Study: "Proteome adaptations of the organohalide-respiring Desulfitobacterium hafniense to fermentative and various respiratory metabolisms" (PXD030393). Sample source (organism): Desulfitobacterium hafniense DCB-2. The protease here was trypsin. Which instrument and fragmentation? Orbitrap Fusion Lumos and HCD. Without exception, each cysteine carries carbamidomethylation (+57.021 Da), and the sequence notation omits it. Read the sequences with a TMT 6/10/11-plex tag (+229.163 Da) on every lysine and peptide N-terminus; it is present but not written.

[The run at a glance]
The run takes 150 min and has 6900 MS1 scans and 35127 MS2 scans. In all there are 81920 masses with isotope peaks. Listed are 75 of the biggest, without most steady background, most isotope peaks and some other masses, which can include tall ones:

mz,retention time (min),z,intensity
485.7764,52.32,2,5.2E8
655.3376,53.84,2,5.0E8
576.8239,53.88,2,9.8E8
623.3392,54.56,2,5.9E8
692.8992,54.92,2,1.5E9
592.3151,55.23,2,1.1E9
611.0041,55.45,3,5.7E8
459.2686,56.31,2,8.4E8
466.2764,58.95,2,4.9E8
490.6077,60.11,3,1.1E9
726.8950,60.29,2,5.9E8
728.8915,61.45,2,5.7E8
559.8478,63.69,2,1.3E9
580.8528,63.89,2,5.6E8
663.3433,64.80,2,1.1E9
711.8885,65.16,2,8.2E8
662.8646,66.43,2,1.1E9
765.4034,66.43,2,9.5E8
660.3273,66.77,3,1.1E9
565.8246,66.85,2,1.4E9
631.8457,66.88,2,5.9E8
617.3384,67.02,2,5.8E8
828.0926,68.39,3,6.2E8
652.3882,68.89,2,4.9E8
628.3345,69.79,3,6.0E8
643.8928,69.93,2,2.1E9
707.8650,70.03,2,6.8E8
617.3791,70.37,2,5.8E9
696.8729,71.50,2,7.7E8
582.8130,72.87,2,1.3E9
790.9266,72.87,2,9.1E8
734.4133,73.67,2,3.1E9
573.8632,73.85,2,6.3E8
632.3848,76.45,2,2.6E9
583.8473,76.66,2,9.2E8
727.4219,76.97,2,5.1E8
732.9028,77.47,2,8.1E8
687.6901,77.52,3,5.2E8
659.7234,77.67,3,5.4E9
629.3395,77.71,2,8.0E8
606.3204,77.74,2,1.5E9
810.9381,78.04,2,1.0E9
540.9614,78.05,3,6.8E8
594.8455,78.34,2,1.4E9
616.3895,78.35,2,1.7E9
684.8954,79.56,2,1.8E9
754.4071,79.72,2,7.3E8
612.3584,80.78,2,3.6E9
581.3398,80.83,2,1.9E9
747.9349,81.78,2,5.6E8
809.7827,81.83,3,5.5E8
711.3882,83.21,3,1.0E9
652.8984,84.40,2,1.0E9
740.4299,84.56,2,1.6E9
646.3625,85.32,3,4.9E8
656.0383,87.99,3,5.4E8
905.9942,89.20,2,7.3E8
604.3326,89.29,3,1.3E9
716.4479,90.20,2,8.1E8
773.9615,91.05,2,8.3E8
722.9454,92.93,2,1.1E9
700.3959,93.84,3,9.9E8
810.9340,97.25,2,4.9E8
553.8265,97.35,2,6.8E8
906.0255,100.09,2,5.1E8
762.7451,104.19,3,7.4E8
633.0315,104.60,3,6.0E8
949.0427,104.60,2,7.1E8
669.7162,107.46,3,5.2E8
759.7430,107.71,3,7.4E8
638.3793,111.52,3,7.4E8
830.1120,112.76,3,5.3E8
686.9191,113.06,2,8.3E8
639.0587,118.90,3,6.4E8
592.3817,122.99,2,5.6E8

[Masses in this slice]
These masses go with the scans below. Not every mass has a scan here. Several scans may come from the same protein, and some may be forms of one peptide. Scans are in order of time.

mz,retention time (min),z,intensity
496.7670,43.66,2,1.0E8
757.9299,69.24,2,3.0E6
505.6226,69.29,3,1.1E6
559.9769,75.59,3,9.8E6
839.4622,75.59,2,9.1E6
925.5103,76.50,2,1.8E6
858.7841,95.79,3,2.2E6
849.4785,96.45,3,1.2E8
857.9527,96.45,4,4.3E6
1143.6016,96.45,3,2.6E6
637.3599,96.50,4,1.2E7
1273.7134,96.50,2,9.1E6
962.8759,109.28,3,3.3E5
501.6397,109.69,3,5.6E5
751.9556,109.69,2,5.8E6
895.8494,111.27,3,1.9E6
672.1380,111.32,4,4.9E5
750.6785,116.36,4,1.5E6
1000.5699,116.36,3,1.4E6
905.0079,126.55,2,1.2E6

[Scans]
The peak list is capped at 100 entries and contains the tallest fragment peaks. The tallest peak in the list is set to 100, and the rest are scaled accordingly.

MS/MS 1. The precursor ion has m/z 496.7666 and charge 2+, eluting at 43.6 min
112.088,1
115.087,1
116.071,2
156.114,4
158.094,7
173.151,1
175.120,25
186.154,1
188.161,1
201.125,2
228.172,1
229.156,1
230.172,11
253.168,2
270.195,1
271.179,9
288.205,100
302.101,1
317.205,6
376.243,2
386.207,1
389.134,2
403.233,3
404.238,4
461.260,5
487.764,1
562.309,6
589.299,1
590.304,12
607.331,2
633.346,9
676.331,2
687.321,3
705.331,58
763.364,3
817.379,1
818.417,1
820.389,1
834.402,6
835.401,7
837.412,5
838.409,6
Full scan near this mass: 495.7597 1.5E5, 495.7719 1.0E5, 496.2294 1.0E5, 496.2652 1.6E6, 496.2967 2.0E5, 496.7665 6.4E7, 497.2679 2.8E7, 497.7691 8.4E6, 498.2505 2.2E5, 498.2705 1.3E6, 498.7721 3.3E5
Interpretation: SSGEDLR, probability 0.99
Protein: NMT1/THI5 like domain protein (Dhaf_2659, B8FW73)
Explained peaks:
175.120: y1
288.205: y2
403.233: y3
589.299: y5
676.331: y6
317.205: b1
404.238: b2
461.260: b3
590.304: b4
705.331: b5
818.417: b6
158.094: y1-NH3
270.195: y2-H2O
271.179: y2-NH3
386.207: y3-NH3
687.321: b5-H2O
376.243: a2
562.309: a4
487.764: p-H2O^2+
302.101: int GED
389.134: int SGED
112.088: Imm-R-NH3
230.172: whole tag

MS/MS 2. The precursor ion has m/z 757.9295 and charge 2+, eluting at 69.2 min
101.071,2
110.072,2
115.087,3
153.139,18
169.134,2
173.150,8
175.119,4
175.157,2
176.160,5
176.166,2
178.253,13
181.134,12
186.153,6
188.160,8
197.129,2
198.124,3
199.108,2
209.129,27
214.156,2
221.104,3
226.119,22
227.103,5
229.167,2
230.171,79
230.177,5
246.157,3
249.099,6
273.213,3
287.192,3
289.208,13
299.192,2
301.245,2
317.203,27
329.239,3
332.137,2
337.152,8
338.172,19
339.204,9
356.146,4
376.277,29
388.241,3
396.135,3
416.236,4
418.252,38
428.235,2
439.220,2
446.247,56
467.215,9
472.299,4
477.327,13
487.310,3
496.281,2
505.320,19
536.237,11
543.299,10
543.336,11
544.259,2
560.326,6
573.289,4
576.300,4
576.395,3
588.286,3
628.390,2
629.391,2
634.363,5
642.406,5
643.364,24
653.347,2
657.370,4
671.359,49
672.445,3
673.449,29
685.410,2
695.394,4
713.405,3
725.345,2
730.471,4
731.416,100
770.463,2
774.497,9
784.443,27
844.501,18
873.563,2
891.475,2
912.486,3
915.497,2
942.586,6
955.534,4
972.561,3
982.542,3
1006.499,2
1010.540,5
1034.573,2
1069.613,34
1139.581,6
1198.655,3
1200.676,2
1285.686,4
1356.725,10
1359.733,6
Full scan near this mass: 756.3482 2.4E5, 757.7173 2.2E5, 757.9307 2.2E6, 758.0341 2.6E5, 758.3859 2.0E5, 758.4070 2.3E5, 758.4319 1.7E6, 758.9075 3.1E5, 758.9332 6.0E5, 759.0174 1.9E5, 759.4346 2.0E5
Interpretation: SEPQLPEEK, probability 0.99
Protein: NMT1/THI5 like domain protein (Dhaf_2659, B8FW73)
Explained peaks:
376.277: y1
505.320: y2
634.363: y3
731.416: y4
844.501: y5
972.561: y6
1069.613: y7
1198.655: y8
317.203: b1
446.247: b2
543.299: b3
671.359: b4
784.443: b5
1010.540: b7
1139.581: b8
487.310: y2-H2O
713.405: y4-H2O
955.534: y6-NH3
428.235: b2-H2O
653.347: b4-H2O
289.208: a1
418.252: a2
643.364: a4
982.542: a7
198.124: int PQ-CO
199.108: int EP-CO
226.119: int PQ
227.103: int EP
339.204: int PQL
356.146: int PEE
101.071: Imm-Q
230.171: whole tag

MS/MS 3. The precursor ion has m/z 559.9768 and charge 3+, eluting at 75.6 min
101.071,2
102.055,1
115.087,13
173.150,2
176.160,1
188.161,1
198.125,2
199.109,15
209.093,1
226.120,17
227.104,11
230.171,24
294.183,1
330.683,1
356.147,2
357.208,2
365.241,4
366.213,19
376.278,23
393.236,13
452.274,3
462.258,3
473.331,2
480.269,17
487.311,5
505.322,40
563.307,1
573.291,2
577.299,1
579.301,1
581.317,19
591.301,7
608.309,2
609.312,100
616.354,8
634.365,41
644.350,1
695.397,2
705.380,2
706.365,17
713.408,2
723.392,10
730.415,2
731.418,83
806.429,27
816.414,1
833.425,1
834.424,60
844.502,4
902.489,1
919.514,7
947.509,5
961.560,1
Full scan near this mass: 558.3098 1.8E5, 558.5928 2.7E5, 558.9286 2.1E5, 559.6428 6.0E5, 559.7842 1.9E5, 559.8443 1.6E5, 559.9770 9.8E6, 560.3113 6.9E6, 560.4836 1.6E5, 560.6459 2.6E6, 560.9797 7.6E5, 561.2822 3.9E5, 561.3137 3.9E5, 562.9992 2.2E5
Relative to scan 2, this peptide measures about 163.06 Da heavier. The peaks in common include scan 2's y1, y2, y3, y4 and y5. Moved by the same mass: that scan's b1 to 480.269 (b2 here), b2 to 609.312 (b3 here), b3 to 706.365 (b4 here), b4 to 834.424 (b5 here), b5 to 947.509 (b6 here).
Interpretation: YSEPQLPEEK, probability 0.99
Protein: NMT1/THI5 like domain protein (Dhaf_2659, B8FW73)
Explained peaks:
376.278: y1
505.322: y2
634.365: y3
731.418: y4
366.213: y4^2+
844.502: y5
393.236: b1
480.269: b2
609.312: b3
706.365: b4
834.424: b5
947.509: b6
487.311: y2-H2O
616.354: y3-H2O
713.408: y4-H2O
357.208: y4-H2O^2+
462.258: b2-H2O
591.301: b3-H2O
816.414: b5-H2O
365.241: a1
452.274: a2
581.317: a3
806.429: a5
919.514: a6
198.125: int PQ-CO
199.109: int EP-CO
209.093: int EP-H2O
226.120: int PQ
227.104: int EP
356.147: int PEE
101.071: Imm-Q
102.055: Imm-E
230.171: whole tag

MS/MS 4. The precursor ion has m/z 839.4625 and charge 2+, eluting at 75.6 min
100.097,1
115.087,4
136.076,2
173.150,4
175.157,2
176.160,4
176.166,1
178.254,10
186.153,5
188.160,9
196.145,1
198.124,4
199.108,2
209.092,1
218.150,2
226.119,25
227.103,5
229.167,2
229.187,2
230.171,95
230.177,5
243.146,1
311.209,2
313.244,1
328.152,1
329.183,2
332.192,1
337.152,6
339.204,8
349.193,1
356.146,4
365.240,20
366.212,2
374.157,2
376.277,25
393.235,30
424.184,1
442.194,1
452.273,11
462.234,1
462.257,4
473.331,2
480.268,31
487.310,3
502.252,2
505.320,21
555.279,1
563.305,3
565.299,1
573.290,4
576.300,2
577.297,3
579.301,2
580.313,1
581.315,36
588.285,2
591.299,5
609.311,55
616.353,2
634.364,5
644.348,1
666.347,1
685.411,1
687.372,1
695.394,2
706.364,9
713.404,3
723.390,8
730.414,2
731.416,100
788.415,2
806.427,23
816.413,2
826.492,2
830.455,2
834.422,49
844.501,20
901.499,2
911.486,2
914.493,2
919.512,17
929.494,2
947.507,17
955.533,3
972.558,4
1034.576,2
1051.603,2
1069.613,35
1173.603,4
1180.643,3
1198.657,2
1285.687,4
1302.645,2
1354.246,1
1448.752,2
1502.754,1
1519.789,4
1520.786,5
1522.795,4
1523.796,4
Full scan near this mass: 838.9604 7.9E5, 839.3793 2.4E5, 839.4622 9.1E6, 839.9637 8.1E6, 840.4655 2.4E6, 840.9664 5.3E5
Same neutral mass as scan 3, in a different charge state and at about the same time. Shared peaks include that scan's b4, b5, b6, y1, y2, y3, y4 and y5.
Interpretation: YSEPQLPEEK, probability 0.99
Protein: NMT1/THI5 like domain protein (Dhaf_2659, B8FW73)
Explained peaks:
376.277: y1
505.320: y2
634.364: y3
731.416: y4
844.501: y5
972.558: y6
1069.613: y7
1198.657: y8
1285.687: y9
393.235: b1
480.268: b2
609.311: b3
706.364: b4
834.422: b5
947.507: b6
1173.603: b8
1302.645: b9
487.310: y2-H2O
616.353: y3-H2O
713.404: y4-H2O
826.492: y5-H2O
955.533: y6-NH3
1051.603: y7-H2O
1180.643: y8-H2O
462.257: b2-H2O
591.299: b3-H2O
816.413: b5-H2O
929.494: b6-H2O
365.240: a1
452.273: a2
581.315: a3
806.427: a5
919.512: a6
830.455: p-H2O^2+
198.124: int PQ-CO
199.108: int EP-CO
209.092: int EP-H2O
226.119: int PQ
227.103: int EP
339.204: int PQL
356.146: int PEE
442.194: int SEPQ
565.299: int PQLPE
136.076: Imm-Y
230.171: whole tag

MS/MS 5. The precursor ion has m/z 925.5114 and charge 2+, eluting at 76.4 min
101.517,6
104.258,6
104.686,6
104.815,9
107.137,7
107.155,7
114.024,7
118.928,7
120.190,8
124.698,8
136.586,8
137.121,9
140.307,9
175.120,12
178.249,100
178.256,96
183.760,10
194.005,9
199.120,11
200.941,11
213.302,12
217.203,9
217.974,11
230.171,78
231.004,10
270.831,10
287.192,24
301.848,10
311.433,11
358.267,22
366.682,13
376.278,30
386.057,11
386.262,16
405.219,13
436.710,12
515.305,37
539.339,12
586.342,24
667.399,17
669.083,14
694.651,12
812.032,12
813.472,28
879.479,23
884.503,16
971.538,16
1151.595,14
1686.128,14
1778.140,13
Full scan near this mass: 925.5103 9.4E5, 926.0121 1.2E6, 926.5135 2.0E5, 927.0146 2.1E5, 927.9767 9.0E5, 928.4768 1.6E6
Interpretation: GVQ[Deamidated]AINASPDQYK, probability 0.99
Protein: NMT1/THI5 like domain protein (Dhaf_2659, B8FW73)
Explained peaks:
376.278: y1
539.339: y2
667.399: y3
879.479: y5
1151.595: y8
287.192: b1
386.262: b2
515.305: b3
586.342: b4
813.472: b6
884.503: b7
971.538: b8
358.267: a2
230.171: whole tag

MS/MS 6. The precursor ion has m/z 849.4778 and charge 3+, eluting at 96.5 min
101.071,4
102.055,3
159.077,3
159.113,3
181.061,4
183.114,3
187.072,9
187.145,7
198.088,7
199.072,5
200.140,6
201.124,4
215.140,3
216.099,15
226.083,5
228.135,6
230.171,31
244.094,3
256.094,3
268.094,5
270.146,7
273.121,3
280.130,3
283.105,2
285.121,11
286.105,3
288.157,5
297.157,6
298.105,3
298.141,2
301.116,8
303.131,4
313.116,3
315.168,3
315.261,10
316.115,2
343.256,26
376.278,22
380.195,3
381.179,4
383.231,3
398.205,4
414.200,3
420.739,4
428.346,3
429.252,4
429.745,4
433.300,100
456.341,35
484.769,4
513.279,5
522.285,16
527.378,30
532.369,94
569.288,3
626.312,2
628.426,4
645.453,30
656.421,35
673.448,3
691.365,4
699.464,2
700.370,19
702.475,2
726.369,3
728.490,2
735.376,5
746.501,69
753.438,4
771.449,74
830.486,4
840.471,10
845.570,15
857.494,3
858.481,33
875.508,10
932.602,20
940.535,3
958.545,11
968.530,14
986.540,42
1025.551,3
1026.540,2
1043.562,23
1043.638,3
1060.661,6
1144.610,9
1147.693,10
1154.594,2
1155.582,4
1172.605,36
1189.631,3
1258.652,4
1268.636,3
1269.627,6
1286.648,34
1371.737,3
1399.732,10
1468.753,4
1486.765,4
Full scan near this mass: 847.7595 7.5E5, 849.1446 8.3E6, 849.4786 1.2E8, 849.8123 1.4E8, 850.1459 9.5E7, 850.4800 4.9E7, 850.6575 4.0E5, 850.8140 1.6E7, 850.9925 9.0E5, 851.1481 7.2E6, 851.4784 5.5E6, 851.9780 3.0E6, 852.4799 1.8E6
Interpretation: IIAEDSQGENLSQSVTIVGK, probability 0.99
Protein: NMT1/THI5 like domain protein (Dhaf_2659, B8FW73)
Explained peaks:
376.278: y1
433.300: y2
532.369: y3
645.453: y4
746.501: y5
845.570: y6
932.602: y7
1060.661: y8
1147.693: y9
343.256: b1
456.341: b2
527.378: b3
656.421: b4
771.449: b5
858.481: b6
986.540: b7
1043.562: b8
1172.605: b9
1286.648: b10
1399.732: b11
1486.765: b12
628.426: y4-NH3
728.490: y5-H2O
1043.638: y8-NH3
753.438: b5-H2O
840.471: b6-H2O
968.530: b7-H2O
1025.551: b8-H2O
1026.540: b8-NH3
1154.594: b9-H2O
1155.582: b9-NH3
1268.636: b10-H2O
1269.627: b10-NH3
1468.753: b12-H2O
315.261: a1
428.346: a2
830.486: a6
958.545: a7
1144.610: a9
1258.652: a10
1371.737: a11
159.077: int GE-CO
183.114: int LS-H2O
187.072: int GE
187.145: int TI-CO
198.088: int SQ-H2O
200.140: int NL-CO
201.124: int LS
215.140: int TI
216.099: int SQ
226.083: int EN-H2O
228.135: int NL
244.094: int EN
270.146: int SVT-H2O
273.121: int SQG
283.105: int GEN-H2O
285.121: int SQS-H2O
288.157: int SVT
297.157: int NLS-H2O
298.105: int AED-H2O
301.116: int GEN
303.131: int SQS
315.168: int NLS
316.115: int AED
414.200: int GENL
101.071: Imm-Q
102.055: Imm-E
230.171: whole tag

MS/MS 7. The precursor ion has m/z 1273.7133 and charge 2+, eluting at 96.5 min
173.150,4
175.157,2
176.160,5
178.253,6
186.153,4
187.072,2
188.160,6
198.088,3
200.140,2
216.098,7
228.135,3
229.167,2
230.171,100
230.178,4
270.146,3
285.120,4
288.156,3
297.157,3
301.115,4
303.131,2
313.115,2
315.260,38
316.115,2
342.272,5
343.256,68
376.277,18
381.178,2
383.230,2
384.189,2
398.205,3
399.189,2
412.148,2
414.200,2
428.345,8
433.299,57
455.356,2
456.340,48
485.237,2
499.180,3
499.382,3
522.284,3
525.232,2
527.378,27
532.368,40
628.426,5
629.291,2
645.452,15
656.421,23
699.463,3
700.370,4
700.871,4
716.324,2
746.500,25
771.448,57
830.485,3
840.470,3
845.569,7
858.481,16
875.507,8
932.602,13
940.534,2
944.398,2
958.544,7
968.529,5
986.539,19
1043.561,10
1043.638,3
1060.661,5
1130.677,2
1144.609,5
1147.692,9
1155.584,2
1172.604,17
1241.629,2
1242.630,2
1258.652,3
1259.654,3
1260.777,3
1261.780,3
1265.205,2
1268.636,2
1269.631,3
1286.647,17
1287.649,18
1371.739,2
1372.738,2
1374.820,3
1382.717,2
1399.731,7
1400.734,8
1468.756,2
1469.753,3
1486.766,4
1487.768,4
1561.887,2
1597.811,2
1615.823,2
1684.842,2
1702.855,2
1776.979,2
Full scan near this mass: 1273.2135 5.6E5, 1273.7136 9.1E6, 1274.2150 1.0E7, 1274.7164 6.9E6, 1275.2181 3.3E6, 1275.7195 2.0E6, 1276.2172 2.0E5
The same neutral mass as scan 6, at another charge and at about the same time. Shared peaks include scan 6's y2, y3, y4, y5, y6, y7, y8 and y9.
Interpretation: IIAEDSQGENLSQSVTIVGK, probability 0.99
Protein: NMT1/THI5 like domain protein (Dhaf_2659, B8FW73)
Explained peaks:
376.277: y1
433.299: y2
532.368: y3
645.452: y4
746.500: y5
845.569: y6
932.602: y7
1060.661: y8
1147.692: y9
1260.777: y10
1374.820: y11
343.256: b1
456.340: b2
527.378: b3
656.421: b4
771.448: b5
858.481: b6
986.539: b7
1043.561: b8
1172.604: b9
1286.647: b10
1399.731: b11
1486.766: b12
628.426: y4-NH3
1043.638: y8-NH3
1130.677: y9-NH3
840.470: b6-H2O
968.529: b7-H2O
1155.584: b9-NH3
1268.636: b10-H2O
1269.631: b10-NH3
1382.717: b11-NH3
1468.756: b12-H2O
1597.811: b13-NH3
1684.842: b14-NH3
315.260: a1
428.345: a2
499.382: a3
830.485: a6
958.544: a7
1144.609: a9
1258.652: a10
1371.739: a11
1265.205: p-NH3^2+
187.072: int GE
198.088: int SQ-H2O
200.140: int NL-CO
216.098: int SQ
228.135: int NL
270.146: int SVT-H2O
285.120: int SQS-H2O
288.156: int SVT
301.115: int GEN
303.131: int SQS
316.115: int AED
414.200: int GENL
230.171: whole tag
1259.654: a10 13C
1261.780: y10 13C
1287.649: b10 13C
1372.738: a11 13C
1400.734: b11 13C
1487.768: b12 13C

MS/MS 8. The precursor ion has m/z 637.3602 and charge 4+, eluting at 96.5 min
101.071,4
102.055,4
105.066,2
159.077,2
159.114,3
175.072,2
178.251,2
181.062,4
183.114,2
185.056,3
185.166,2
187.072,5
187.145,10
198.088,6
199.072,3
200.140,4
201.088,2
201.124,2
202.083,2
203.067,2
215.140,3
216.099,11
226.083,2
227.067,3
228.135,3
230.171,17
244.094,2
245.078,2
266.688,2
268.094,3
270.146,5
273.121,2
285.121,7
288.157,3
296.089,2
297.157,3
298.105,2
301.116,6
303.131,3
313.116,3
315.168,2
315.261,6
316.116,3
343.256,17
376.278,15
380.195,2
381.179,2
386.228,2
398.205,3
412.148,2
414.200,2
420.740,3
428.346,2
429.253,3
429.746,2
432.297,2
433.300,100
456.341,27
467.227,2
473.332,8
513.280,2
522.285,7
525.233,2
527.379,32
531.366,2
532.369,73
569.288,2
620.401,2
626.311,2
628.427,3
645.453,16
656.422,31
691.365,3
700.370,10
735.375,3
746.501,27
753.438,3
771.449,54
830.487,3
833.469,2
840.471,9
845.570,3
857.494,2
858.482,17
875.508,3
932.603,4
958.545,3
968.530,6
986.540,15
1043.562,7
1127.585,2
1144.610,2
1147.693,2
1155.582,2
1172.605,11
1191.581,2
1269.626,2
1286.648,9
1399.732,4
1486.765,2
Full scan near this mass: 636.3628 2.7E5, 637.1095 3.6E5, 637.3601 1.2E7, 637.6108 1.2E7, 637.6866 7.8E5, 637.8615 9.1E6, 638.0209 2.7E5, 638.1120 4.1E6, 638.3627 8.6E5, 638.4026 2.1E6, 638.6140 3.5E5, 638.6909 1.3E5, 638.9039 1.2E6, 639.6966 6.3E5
Same neutral mass as scan 6, at another charge and at about the same time. Recurring here: scan 6's y1, y2, y3, y4, y5, y6, y7 and y9.
Interpretation: IIAEDSQGENLSQSVTIVGK, probability 0.99
Protein: NMT1/THI5 like domain protein (Dhaf_2659, B8FW73)
Explained peaks:
376.278: y1
433.300: y2
532.369: y3
266.688: y3^2+
645.453: y4
746.501: y5
845.570: y6
932.603: y7
1147.693: y9
343.256: b1
456.341: b2
527.379: b3
656.422: b4
771.449: b5
858.482: b6
986.540: b7
1043.562: b8
1172.605: b9
1286.648: b10
1399.732: b11
1486.765: b12
628.427: y4-NH3
753.438: b5-H2O
840.471: b6-H2O
968.530: b7-H2O
1155.582: b9-NH3
1269.626: b10-NH3
315.261: a1
428.346: a2
830.487: a6
958.545: a7
1144.610: a9
159.077: int GE-CO
175.072: int DS-CO
183.114: int LS-H2O
185.056: int DS-H2O
187.072: int GE
187.145: int TI-CO
198.088: int SQ-H2O
200.140: int NL-CO
201.088: int AE
201.124: int LS
203.067: int DS
215.140: int TI
216.099: int SQ
226.083: int EN-H2O
227.067: int ED-H2O
228.135: int NL
244.094: int EN
245.078: int ED
270.146: int SVT-H2O
273.121: int SQG
285.121: int SQS-H2O
288.157: int SVT
297.157: int NLS-H2O
298.105: int AED-H2O
301.116: int GEN
303.131: int SQS
315.168: int NLS
316.116: int AED
414.200: int GENL
101.071: Imm-Q
102.055: Imm-E
230.171: whole tag

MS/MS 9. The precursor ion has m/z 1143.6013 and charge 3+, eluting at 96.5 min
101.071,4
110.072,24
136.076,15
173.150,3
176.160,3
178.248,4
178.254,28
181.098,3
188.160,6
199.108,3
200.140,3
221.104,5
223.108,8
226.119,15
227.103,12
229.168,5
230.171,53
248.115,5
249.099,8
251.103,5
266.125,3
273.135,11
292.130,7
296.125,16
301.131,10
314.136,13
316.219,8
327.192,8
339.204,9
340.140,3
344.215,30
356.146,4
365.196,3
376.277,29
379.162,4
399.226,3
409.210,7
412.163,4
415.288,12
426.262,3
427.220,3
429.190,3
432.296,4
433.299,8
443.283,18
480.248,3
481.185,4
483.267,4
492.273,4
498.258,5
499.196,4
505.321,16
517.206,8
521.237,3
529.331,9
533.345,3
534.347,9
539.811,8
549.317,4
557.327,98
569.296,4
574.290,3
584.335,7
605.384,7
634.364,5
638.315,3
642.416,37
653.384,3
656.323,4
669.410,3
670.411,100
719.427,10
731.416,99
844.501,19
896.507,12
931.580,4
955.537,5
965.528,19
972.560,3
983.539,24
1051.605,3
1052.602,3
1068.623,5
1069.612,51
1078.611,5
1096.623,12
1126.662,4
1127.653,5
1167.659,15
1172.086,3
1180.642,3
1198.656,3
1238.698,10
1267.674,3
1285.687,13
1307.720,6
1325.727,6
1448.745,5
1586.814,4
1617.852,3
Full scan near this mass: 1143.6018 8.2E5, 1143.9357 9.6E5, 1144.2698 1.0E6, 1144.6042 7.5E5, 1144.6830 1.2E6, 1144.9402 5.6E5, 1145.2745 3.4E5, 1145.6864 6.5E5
Against scan 4, the neutral mass is about 1750.87 Da heavier. The peaks in common include that scan's y2, y3, y4, y5, y6, y7, y8 and y9.
Interpretation: NVNIPESIAASYQVQHYSEPQLPEEK, probability 0.99
Protein: NMT1/THI5 like domain protein (Dhaf_2659, B8FW73)
Explained peaks:
376.277: y1
505.321: y2
634.364: y3
731.416: y4
844.501: y5
972.560: y6
1069.612: y7
1198.656: y8
1285.687: y9
1448.745: y10
344.215: b1
443.283: b2
557.327: b3
670.411: b4
896.507: b6
983.539: b7
1096.623: b8
1167.659: b9
1238.698: b10
1325.727: b11
955.537: y6-NH3
1051.605: y7-H2O
1180.642: y8-H2O
1267.674: y9-H2O
653.384: b4-NH3
965.528: b7-H2O
1078.611: b8-H2O
1307.720: b11-H2O
1172.086: b19-NH3^2+
316.219: a1
415.288: a2
529.331: a3
642.416: a4
1068.623: a8
199.108: int PE-CO
223.108: int SY-CO
226.119: int PQ
227.103: int PE
251.103: int SY
266.125: int QH
273.135: int HY-CO
292.130: int YQ
296.125: int PES-H2O
301.131: int HY
314.136: int PES
339.204: int PQL
356.146: int PEE
365.196: int VQH
379.162: int SYQ
427.220: int IPES
429.190: int QHY
498.258: int PESIA
517.206: int HYSE
569.296: int PESIAA
101.071: Imm-Q
110.072: Imm-H
136.076: Imm-Y
230.171: whole tag
1052.602: y7-H2O 13C

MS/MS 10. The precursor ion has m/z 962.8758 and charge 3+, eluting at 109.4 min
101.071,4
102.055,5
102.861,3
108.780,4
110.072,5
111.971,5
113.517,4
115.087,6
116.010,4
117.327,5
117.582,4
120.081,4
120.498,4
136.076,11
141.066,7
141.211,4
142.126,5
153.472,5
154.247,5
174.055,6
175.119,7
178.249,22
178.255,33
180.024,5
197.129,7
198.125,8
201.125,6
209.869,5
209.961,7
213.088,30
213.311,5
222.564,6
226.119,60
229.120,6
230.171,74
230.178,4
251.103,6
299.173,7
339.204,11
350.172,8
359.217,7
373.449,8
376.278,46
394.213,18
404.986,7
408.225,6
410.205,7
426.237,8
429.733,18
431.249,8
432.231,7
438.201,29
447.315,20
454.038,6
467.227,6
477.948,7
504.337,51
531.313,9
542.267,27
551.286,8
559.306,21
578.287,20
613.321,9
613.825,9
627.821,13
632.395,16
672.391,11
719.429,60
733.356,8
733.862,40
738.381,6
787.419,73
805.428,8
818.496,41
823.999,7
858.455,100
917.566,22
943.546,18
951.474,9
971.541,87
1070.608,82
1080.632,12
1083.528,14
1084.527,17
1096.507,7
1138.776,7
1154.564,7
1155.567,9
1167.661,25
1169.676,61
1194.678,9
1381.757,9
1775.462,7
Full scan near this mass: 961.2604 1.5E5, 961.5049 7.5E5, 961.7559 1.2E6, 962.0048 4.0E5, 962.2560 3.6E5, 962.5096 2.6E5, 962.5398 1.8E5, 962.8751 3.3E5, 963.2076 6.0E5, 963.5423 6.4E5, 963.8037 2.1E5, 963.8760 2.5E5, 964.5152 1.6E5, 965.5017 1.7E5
Interpretation: SNQIDAIVVPDPQISYVVSQGAK, probability 0.99
Protein: NMT1/THI5 like domain protein (Dhaf_2659, B8FW73)
Explained peaks:
376.278: y1
447.315: y2
504.337: y3
632.395: y4
719.429: y5
818.496: y6
917.566: y7
1080.632: y8
1167.661: y9
431.249: b2
559.306: b3
672.391: b4
787.419: b5
858.455: b6
971.541: b7
1070.608: b8
1169.676: b9
1381.757: b11
531.313: a3
943.546: a7
197.129: int VP
198.125: int PQ-CO
201.125: int IS
213.088: int PD
226.119: int PQ
229.120: int ID
251.103: int SY
339.204: int PQI
350.172: int SYV
426.237: int PQIS
438.201: int PDPQ
551.286: int PDPQI
101.071: Imm-Q
136.076: Imm-Y
230.171: whole tag

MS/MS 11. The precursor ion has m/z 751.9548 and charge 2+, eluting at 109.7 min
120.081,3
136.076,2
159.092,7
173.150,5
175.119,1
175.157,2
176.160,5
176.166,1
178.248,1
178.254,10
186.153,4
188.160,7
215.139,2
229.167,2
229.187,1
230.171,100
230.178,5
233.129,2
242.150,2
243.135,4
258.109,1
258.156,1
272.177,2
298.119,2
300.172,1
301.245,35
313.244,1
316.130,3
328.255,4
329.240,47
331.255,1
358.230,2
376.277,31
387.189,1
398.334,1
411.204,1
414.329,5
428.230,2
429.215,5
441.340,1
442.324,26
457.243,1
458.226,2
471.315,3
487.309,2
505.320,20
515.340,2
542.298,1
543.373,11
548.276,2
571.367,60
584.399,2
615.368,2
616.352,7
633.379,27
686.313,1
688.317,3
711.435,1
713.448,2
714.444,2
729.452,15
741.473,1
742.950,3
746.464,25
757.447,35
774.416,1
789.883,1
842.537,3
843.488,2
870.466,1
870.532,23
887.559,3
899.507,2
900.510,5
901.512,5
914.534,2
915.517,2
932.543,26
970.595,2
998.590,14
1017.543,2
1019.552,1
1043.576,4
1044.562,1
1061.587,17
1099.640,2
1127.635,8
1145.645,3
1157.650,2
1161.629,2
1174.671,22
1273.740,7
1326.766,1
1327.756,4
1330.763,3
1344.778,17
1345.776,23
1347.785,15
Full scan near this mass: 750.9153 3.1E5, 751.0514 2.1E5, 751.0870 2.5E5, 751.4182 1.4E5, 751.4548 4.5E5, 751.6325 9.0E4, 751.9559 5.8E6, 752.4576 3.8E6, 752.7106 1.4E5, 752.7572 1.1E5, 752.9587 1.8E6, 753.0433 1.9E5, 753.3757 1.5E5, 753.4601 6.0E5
Interpretation: VLEWLQEK, probability 0.99
Protein: NMT1/THI5 like domain protein (Dhaf_2659, B8FW73)
Explained peaks:
376.277: y1
505.320: y2
633.379: y3
746.464: y4
932.543: y5
1061.587: y6
1174.671: y7
329.240: b1
442.324: b2
571.367: b3
757.447: b4
870.532: b5
998.590: b6
1127.635: b7
487.309: y2-H2O
615.368: y3-H2O
616.352: y3-NH3
914.534: y5-H2O
915.517: y5-NH3
1043.576: y6-H2O
1044.562: y6-NH3
1157.650: y7-NH3
301.245: a1
414.329: a2
543.373: a3
729.452: a4
842.537: a5
970.595: a6
1099.640: a7
742.950: p-H2O^2+
215.139: int LE-CO
242.150: int LQ
243.135: int LE
258.109: int QE
272.177: int WL-CO
298.119: int EW-H2O
300.172: int WL
316.130: int EW
411.204: int LEW-H2O
428.230: int WLQ
429.215: int LEW
542.298: int LEWL
159.092: Imm-W
230.171: whole tag

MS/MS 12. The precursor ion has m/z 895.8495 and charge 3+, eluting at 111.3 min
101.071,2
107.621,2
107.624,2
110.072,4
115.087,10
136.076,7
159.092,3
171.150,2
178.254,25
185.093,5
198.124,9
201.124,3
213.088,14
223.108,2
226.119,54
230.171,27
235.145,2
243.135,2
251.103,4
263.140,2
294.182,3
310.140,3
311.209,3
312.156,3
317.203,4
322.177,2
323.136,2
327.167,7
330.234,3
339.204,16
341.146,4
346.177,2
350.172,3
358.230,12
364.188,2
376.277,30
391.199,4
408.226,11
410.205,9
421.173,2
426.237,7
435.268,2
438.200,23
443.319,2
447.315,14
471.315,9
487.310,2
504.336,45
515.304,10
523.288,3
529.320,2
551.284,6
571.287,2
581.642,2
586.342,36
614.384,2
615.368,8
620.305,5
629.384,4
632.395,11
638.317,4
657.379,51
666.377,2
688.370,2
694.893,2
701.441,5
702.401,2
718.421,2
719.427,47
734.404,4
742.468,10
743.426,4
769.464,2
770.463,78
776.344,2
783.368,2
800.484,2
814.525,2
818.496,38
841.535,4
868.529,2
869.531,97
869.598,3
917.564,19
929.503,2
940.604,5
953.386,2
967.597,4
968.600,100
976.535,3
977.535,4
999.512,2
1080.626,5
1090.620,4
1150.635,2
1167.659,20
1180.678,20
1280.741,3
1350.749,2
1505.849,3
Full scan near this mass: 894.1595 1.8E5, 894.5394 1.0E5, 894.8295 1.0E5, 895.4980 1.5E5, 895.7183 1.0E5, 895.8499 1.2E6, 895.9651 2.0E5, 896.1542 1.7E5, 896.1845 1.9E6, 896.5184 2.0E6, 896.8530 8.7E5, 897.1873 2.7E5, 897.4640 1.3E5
Relative to scan 10, this peptide measures about 201.08 Da lighter. The peaks in common include that scan's y2, y3, y4, y5, y6, y7, y8 and y9. Moved by the same mass: scan 10's b3 to 358.230 (b1 here), b4 to 471.315 (b2 here), b5 to 586.342 (b3 here), b6 to 657.379 (b4 here), b7 to 770.463 (b5 here).
Interpretation: QIDAIVVPDPQISYVVSQGAK, probability 0.99
Protein: NMT1/THI5 like domain protein (Dhaf_2659, B8FW73)
Explained peaks:
376.277: y1
447.315: y2
504.336: y3
632.395: y4
719.427: y5
818.496: y6
917.564: y7
1080.626: y8
1167.659: y9
1280.741: y10
1505.849: y12
358.230: b1
471.315: b2
586.342: b3
657.379: b4
770.463: b5
869.531: b6
968.600: b7
1180.678: b9
487.310: y3-NH3
614.384: y4-H2O
615.368: y4-NH3
702.401: y5-NH3
800.484: y6-H2O
1150.635: y9-NH3
330.234: a1
443.319: a2
629.384: a4
742.468: a5
841.535: a6
940.604: a7
185.093: int PD-CO
198.124: int PQ-CO
201.124: int IS
213.088: int PD
223.108: int SY-CO
226.119: int PQ
235.145: int YV-CO
251.103: int SY
263.140: int YV
310.140: int PDP
312.156: int VPD
339.204: int PQI
341.146: int DPQ
346.177: int ISY-H2O
350.172: int SYV
364.188: int ISY
426.237: int PQIS
438.200: int PDPQ
551.284: int PDPQI
638.317: int PDPQIS
688.370: int PQISYV
101.071: Imm-Q
136.076: Imm-Y
230.171: whole tag

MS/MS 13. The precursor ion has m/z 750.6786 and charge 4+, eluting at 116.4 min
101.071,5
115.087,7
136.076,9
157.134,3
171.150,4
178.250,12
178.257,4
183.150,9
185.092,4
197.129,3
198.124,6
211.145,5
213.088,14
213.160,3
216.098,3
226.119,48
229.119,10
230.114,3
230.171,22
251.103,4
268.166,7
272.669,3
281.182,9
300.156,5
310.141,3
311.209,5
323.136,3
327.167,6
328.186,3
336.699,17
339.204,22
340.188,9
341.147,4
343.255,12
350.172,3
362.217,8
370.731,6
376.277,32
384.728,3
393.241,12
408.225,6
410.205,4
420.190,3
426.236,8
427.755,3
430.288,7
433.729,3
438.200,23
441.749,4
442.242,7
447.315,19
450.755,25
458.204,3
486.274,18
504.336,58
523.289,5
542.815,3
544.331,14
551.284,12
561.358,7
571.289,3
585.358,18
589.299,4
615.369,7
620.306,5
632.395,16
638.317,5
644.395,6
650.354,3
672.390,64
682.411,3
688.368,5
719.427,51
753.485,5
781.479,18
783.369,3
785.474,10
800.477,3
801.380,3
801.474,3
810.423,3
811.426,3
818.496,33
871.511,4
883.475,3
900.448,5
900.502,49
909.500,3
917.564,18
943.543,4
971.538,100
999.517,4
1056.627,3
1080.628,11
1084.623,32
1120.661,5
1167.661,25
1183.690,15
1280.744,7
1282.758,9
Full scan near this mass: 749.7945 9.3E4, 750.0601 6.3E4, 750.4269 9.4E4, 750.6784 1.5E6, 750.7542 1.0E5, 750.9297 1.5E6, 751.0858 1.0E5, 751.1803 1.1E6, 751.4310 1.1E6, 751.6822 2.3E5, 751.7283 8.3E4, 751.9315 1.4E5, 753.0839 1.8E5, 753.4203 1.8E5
Compared with scan 10, the neutral mass is about 113.08 Da heavier. Shared peaks include scan 10's y2, y3, y4, y5, y6, y7, y8 and y9. Shifted by that mass: scan 10's b2 to 544.331 (b3 here), b3 to 672.390 (b4 here), b4 to 785.474 (b5 here), b5 to 900.502 (b6 here), b6 to 971.538 (b7 here).
Interpretation: LSNQIDAIVVPDPQISYVVSQGAK, probability 0.99
Protein: NMT1/THI5 like domain protein (Dhaf_2659, B8FW73)
Explained peaks:
376.277: y1
447.315: y2
504.336: y3
632.395: y4
719.427: y5
818.496: y6
917.564: y7
1080.628: y8
1167.661: y9
1280.744: y10
343.255: b1
430.288: b2
544.331: b3
672.390: b4
785.474: b5
900.502: b6
971.538: b7
1084.623: b8
1183.690: b9
1282.758: b10
615.369: y4-NH3
800.477: y6-H2O
801.474: y6-NH3
883.475: b6-NH3
644.395: a4
943.543: a7
1056.627: a8
185.092: int PD-CO
197.129: int VP
198.124: int PQ-CO
213.088: int PD
213.160: int IV
216.098: int SQ
226.119: int PQ
229.119: int ID
251.103: int SY
300.156: int IDA
310.141: int PDP
339.204: int PQI
341.147: int DPQ
350.172: int SYV
426.236: int PQIS
438.200: int PDPQ
551.284: int PDPQI
589.299: int PQISY
638.317: int PDPQIS
688.368: int PQISYV
101.071: Imm-Q
136.076: Imm-Y
230.171: whole tag

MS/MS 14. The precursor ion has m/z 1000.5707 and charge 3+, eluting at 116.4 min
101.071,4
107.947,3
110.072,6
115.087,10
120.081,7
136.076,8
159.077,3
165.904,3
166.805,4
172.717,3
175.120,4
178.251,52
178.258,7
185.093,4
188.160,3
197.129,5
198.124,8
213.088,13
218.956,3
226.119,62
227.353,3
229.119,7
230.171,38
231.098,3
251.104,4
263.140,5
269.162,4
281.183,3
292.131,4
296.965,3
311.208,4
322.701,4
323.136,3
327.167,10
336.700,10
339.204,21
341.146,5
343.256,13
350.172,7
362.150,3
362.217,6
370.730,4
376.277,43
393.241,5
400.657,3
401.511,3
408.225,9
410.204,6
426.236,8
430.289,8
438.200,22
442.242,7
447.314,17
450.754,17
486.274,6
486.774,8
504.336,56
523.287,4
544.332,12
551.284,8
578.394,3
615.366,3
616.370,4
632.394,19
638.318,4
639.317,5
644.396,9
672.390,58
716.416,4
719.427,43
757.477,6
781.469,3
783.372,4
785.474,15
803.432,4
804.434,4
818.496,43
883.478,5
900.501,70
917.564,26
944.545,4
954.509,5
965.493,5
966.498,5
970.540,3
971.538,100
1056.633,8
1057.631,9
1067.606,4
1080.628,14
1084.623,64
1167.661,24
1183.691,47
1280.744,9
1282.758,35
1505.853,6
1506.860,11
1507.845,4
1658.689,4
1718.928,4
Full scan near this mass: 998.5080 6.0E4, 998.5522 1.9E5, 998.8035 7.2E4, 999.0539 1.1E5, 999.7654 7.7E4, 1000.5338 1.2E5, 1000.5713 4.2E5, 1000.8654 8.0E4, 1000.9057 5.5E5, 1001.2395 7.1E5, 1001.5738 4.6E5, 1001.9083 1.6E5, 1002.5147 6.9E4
Same neutral mass as scan 13, in a different charge state and at about the same time. Recurring here: scan 13's y3, y4, y5, y6, y7, y8, y9 and y10.
Interpretation: LSNQIDAIVVPDPQISYVVSQGAK, probability 0.99
Protein: NMT1/THI5 like domain protein (Dhaf_2659, B8FW73)
Explained peaks:
376.277: y1
447.314: y2
504.336: y3
632.394: y4
719.427: y5
818.496: y6
917.564: y7
1080.628: y8
1167.661: y9
1280.744: y10
1505.853: y12
343.256: b1
430.289: b2
544.332: b3
672.390: b4
785.474: b5
900.501: b6
971.538: b7
1084.623: b8
1183.691: b9
1282.758: b10
615.366: y4-NH3
883.478: b6-NH3
954.509: b7-NH3
1067.606: b8-NH3
644.396: a4
757.477: a5
1056.633: a8
185.093: int PD-CO
197.129: int VP
198.124: int PQ-CO
213.088: int PD
226.119: int PQ
229.119: int ID
251.104: int SY
263.140: int YV
339.204: int PQI
341.146: int DPQ
350.172: int SYV
426.236: int PQIS
438.200: int PDPQ
551.284: int PDPQI
638.318: int PDPQIS
101.071: Imm-Q
136.076: Imm-Y
230.171: whole tag
1057.631: a8 13C
1506.860: y12 13C

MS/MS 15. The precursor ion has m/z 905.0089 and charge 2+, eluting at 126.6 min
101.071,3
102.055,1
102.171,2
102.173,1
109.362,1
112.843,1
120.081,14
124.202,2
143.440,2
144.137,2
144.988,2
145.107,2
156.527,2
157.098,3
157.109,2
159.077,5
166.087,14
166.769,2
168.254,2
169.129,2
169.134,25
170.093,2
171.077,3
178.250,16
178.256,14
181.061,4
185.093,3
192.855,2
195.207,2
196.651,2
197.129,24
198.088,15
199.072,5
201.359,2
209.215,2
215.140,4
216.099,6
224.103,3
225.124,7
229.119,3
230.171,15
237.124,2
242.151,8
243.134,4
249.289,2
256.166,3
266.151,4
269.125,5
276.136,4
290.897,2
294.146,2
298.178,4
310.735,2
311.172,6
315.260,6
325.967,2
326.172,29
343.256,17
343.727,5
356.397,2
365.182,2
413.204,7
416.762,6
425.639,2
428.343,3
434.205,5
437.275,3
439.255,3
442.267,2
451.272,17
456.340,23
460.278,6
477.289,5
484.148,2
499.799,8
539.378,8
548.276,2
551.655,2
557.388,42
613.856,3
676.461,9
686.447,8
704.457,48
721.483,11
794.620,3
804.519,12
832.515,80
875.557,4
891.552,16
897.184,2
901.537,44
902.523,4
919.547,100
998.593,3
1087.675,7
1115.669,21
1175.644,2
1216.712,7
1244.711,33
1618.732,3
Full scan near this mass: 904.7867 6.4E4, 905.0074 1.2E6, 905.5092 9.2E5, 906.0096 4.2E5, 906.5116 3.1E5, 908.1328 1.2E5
Interpretation: LLTFQSPVELQSAF, probability 0.99
Protein: NMT1/THI5 like domain protein (Dhaf_2659, B8FW73)
Explained peaks:
166.087: y1
237.124: y2
343.256: b1
456.340: b2
557.388: b3
704.457: b4
832.515: b5
919.547: b6
1115.669: b8
1244.711: b9
434.205: y4-H2O
548.276: y5-NH3
539.378: b3-H2O
686.447: b4-H2O
901.537: b6-H2O
902.523: b6-NH3
998.593: b7-H2O
315.260: a1
428.343: a2
676.461: a4
804.519: a5
891.552: a6
1087.675: a8
1216.712: a9
157.098: int SP-CO
159.077: int SA
169.134: int PV-CO
185.093: int SP
197.129: int PV
198.088: int QS-H2O
215.140: int LT
216.099: int QS
225.124: int EL-H2O
229.119: int VE
242.151: int LQ
243.134: int EL
276.136: int FQ
326.172: int PVE
413.204: int SPVE
439.255: int PVEL
101.071: Imm-Q
102.055: Imm-E
120.081: Imm-F
230.171: whole tag

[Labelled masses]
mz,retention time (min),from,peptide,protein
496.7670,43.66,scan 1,SSGEDLR,NMT1/THI5 like domain protein (B8FW73)
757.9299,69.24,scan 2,SEPQLPEEK,NMT1/THI5 like domain protein (B8FW73)
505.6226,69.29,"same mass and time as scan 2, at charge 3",SEPQLPEEK,NMT1/THI5 like domain protein (B8FW73)
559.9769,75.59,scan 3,YSEPQLPEEK,NMT1/THI5 like domain protein (B8FW73)
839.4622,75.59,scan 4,YSEPQLPEEK,NMT1/THI5 like domain protein (B8FW73)
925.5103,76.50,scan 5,GVQ[Deamidated]AINASPDQYK,NMT1/THI5 like domain protein (B8FW73)
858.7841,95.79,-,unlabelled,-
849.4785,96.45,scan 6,IIAEDSQGENLSQSVTIVGK,NMT1/THI5 like domain protein (B8FW73)
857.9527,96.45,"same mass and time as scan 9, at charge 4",NVNIPESIAASYQVQHYSEPQLPEEK,NMT1/THI5 like domain protein (B8FW73)
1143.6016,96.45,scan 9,NVNIPESIAASYQVQHYSEPQLPEEK,NMT1/THI5 like domain protein (B8FW73)
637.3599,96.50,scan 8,IIAEDSQGENLSQSVTIVGK,NMT1/THI5 like domain protein (B8FW73)
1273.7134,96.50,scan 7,IIAEDSQGENLSQSVTIVGK,NMT1/THI5 like domain protein (B8FW73)
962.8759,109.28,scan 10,SNQIDAIVVPDPQISYVVSQGAK,NMT1/THI5 like domain protein (B8FW73)
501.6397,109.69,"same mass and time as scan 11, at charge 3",VLEWLQEK,NMT1/THI5 like domain protein (B8FW73)
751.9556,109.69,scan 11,VLEWLQEK,NMT1/THI5 like domain protein (B8FW73)
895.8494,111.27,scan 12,QIDAIVVPDPQISYVVSQGAK,NMT1/THI5 like domain protein (B8FW73)
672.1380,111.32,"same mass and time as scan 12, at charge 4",QIDAIVVPDPQISYVVSQGAK,NMT1/THI5 like domain protein (B8FW73)
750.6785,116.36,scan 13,LSNQIDAIVVPDPQISYVVSQGAK,NMT1/THI5 like domain protein (B8FW73)
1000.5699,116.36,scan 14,LSNQIDAIVVPDPQISYVVSQGAK,NMT1/THI5 like domain protein (B8FW73)
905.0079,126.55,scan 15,LLTFQSPVELQSAF,NMT1/THI5 like domain protein (B8FW73)

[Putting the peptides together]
- Scans 1, 2, 3, 4, 5, 6, 7, 8, 9, 10, 11, 12, 13, 14 and 15: 11 peptides of NMT1/THI5 like domain protein (Dhaf_2659, B8FW73). These scans cover residues 71-84, 104-110, 188-231, 251-263, 269-294 and 299-306 of its 324 residues.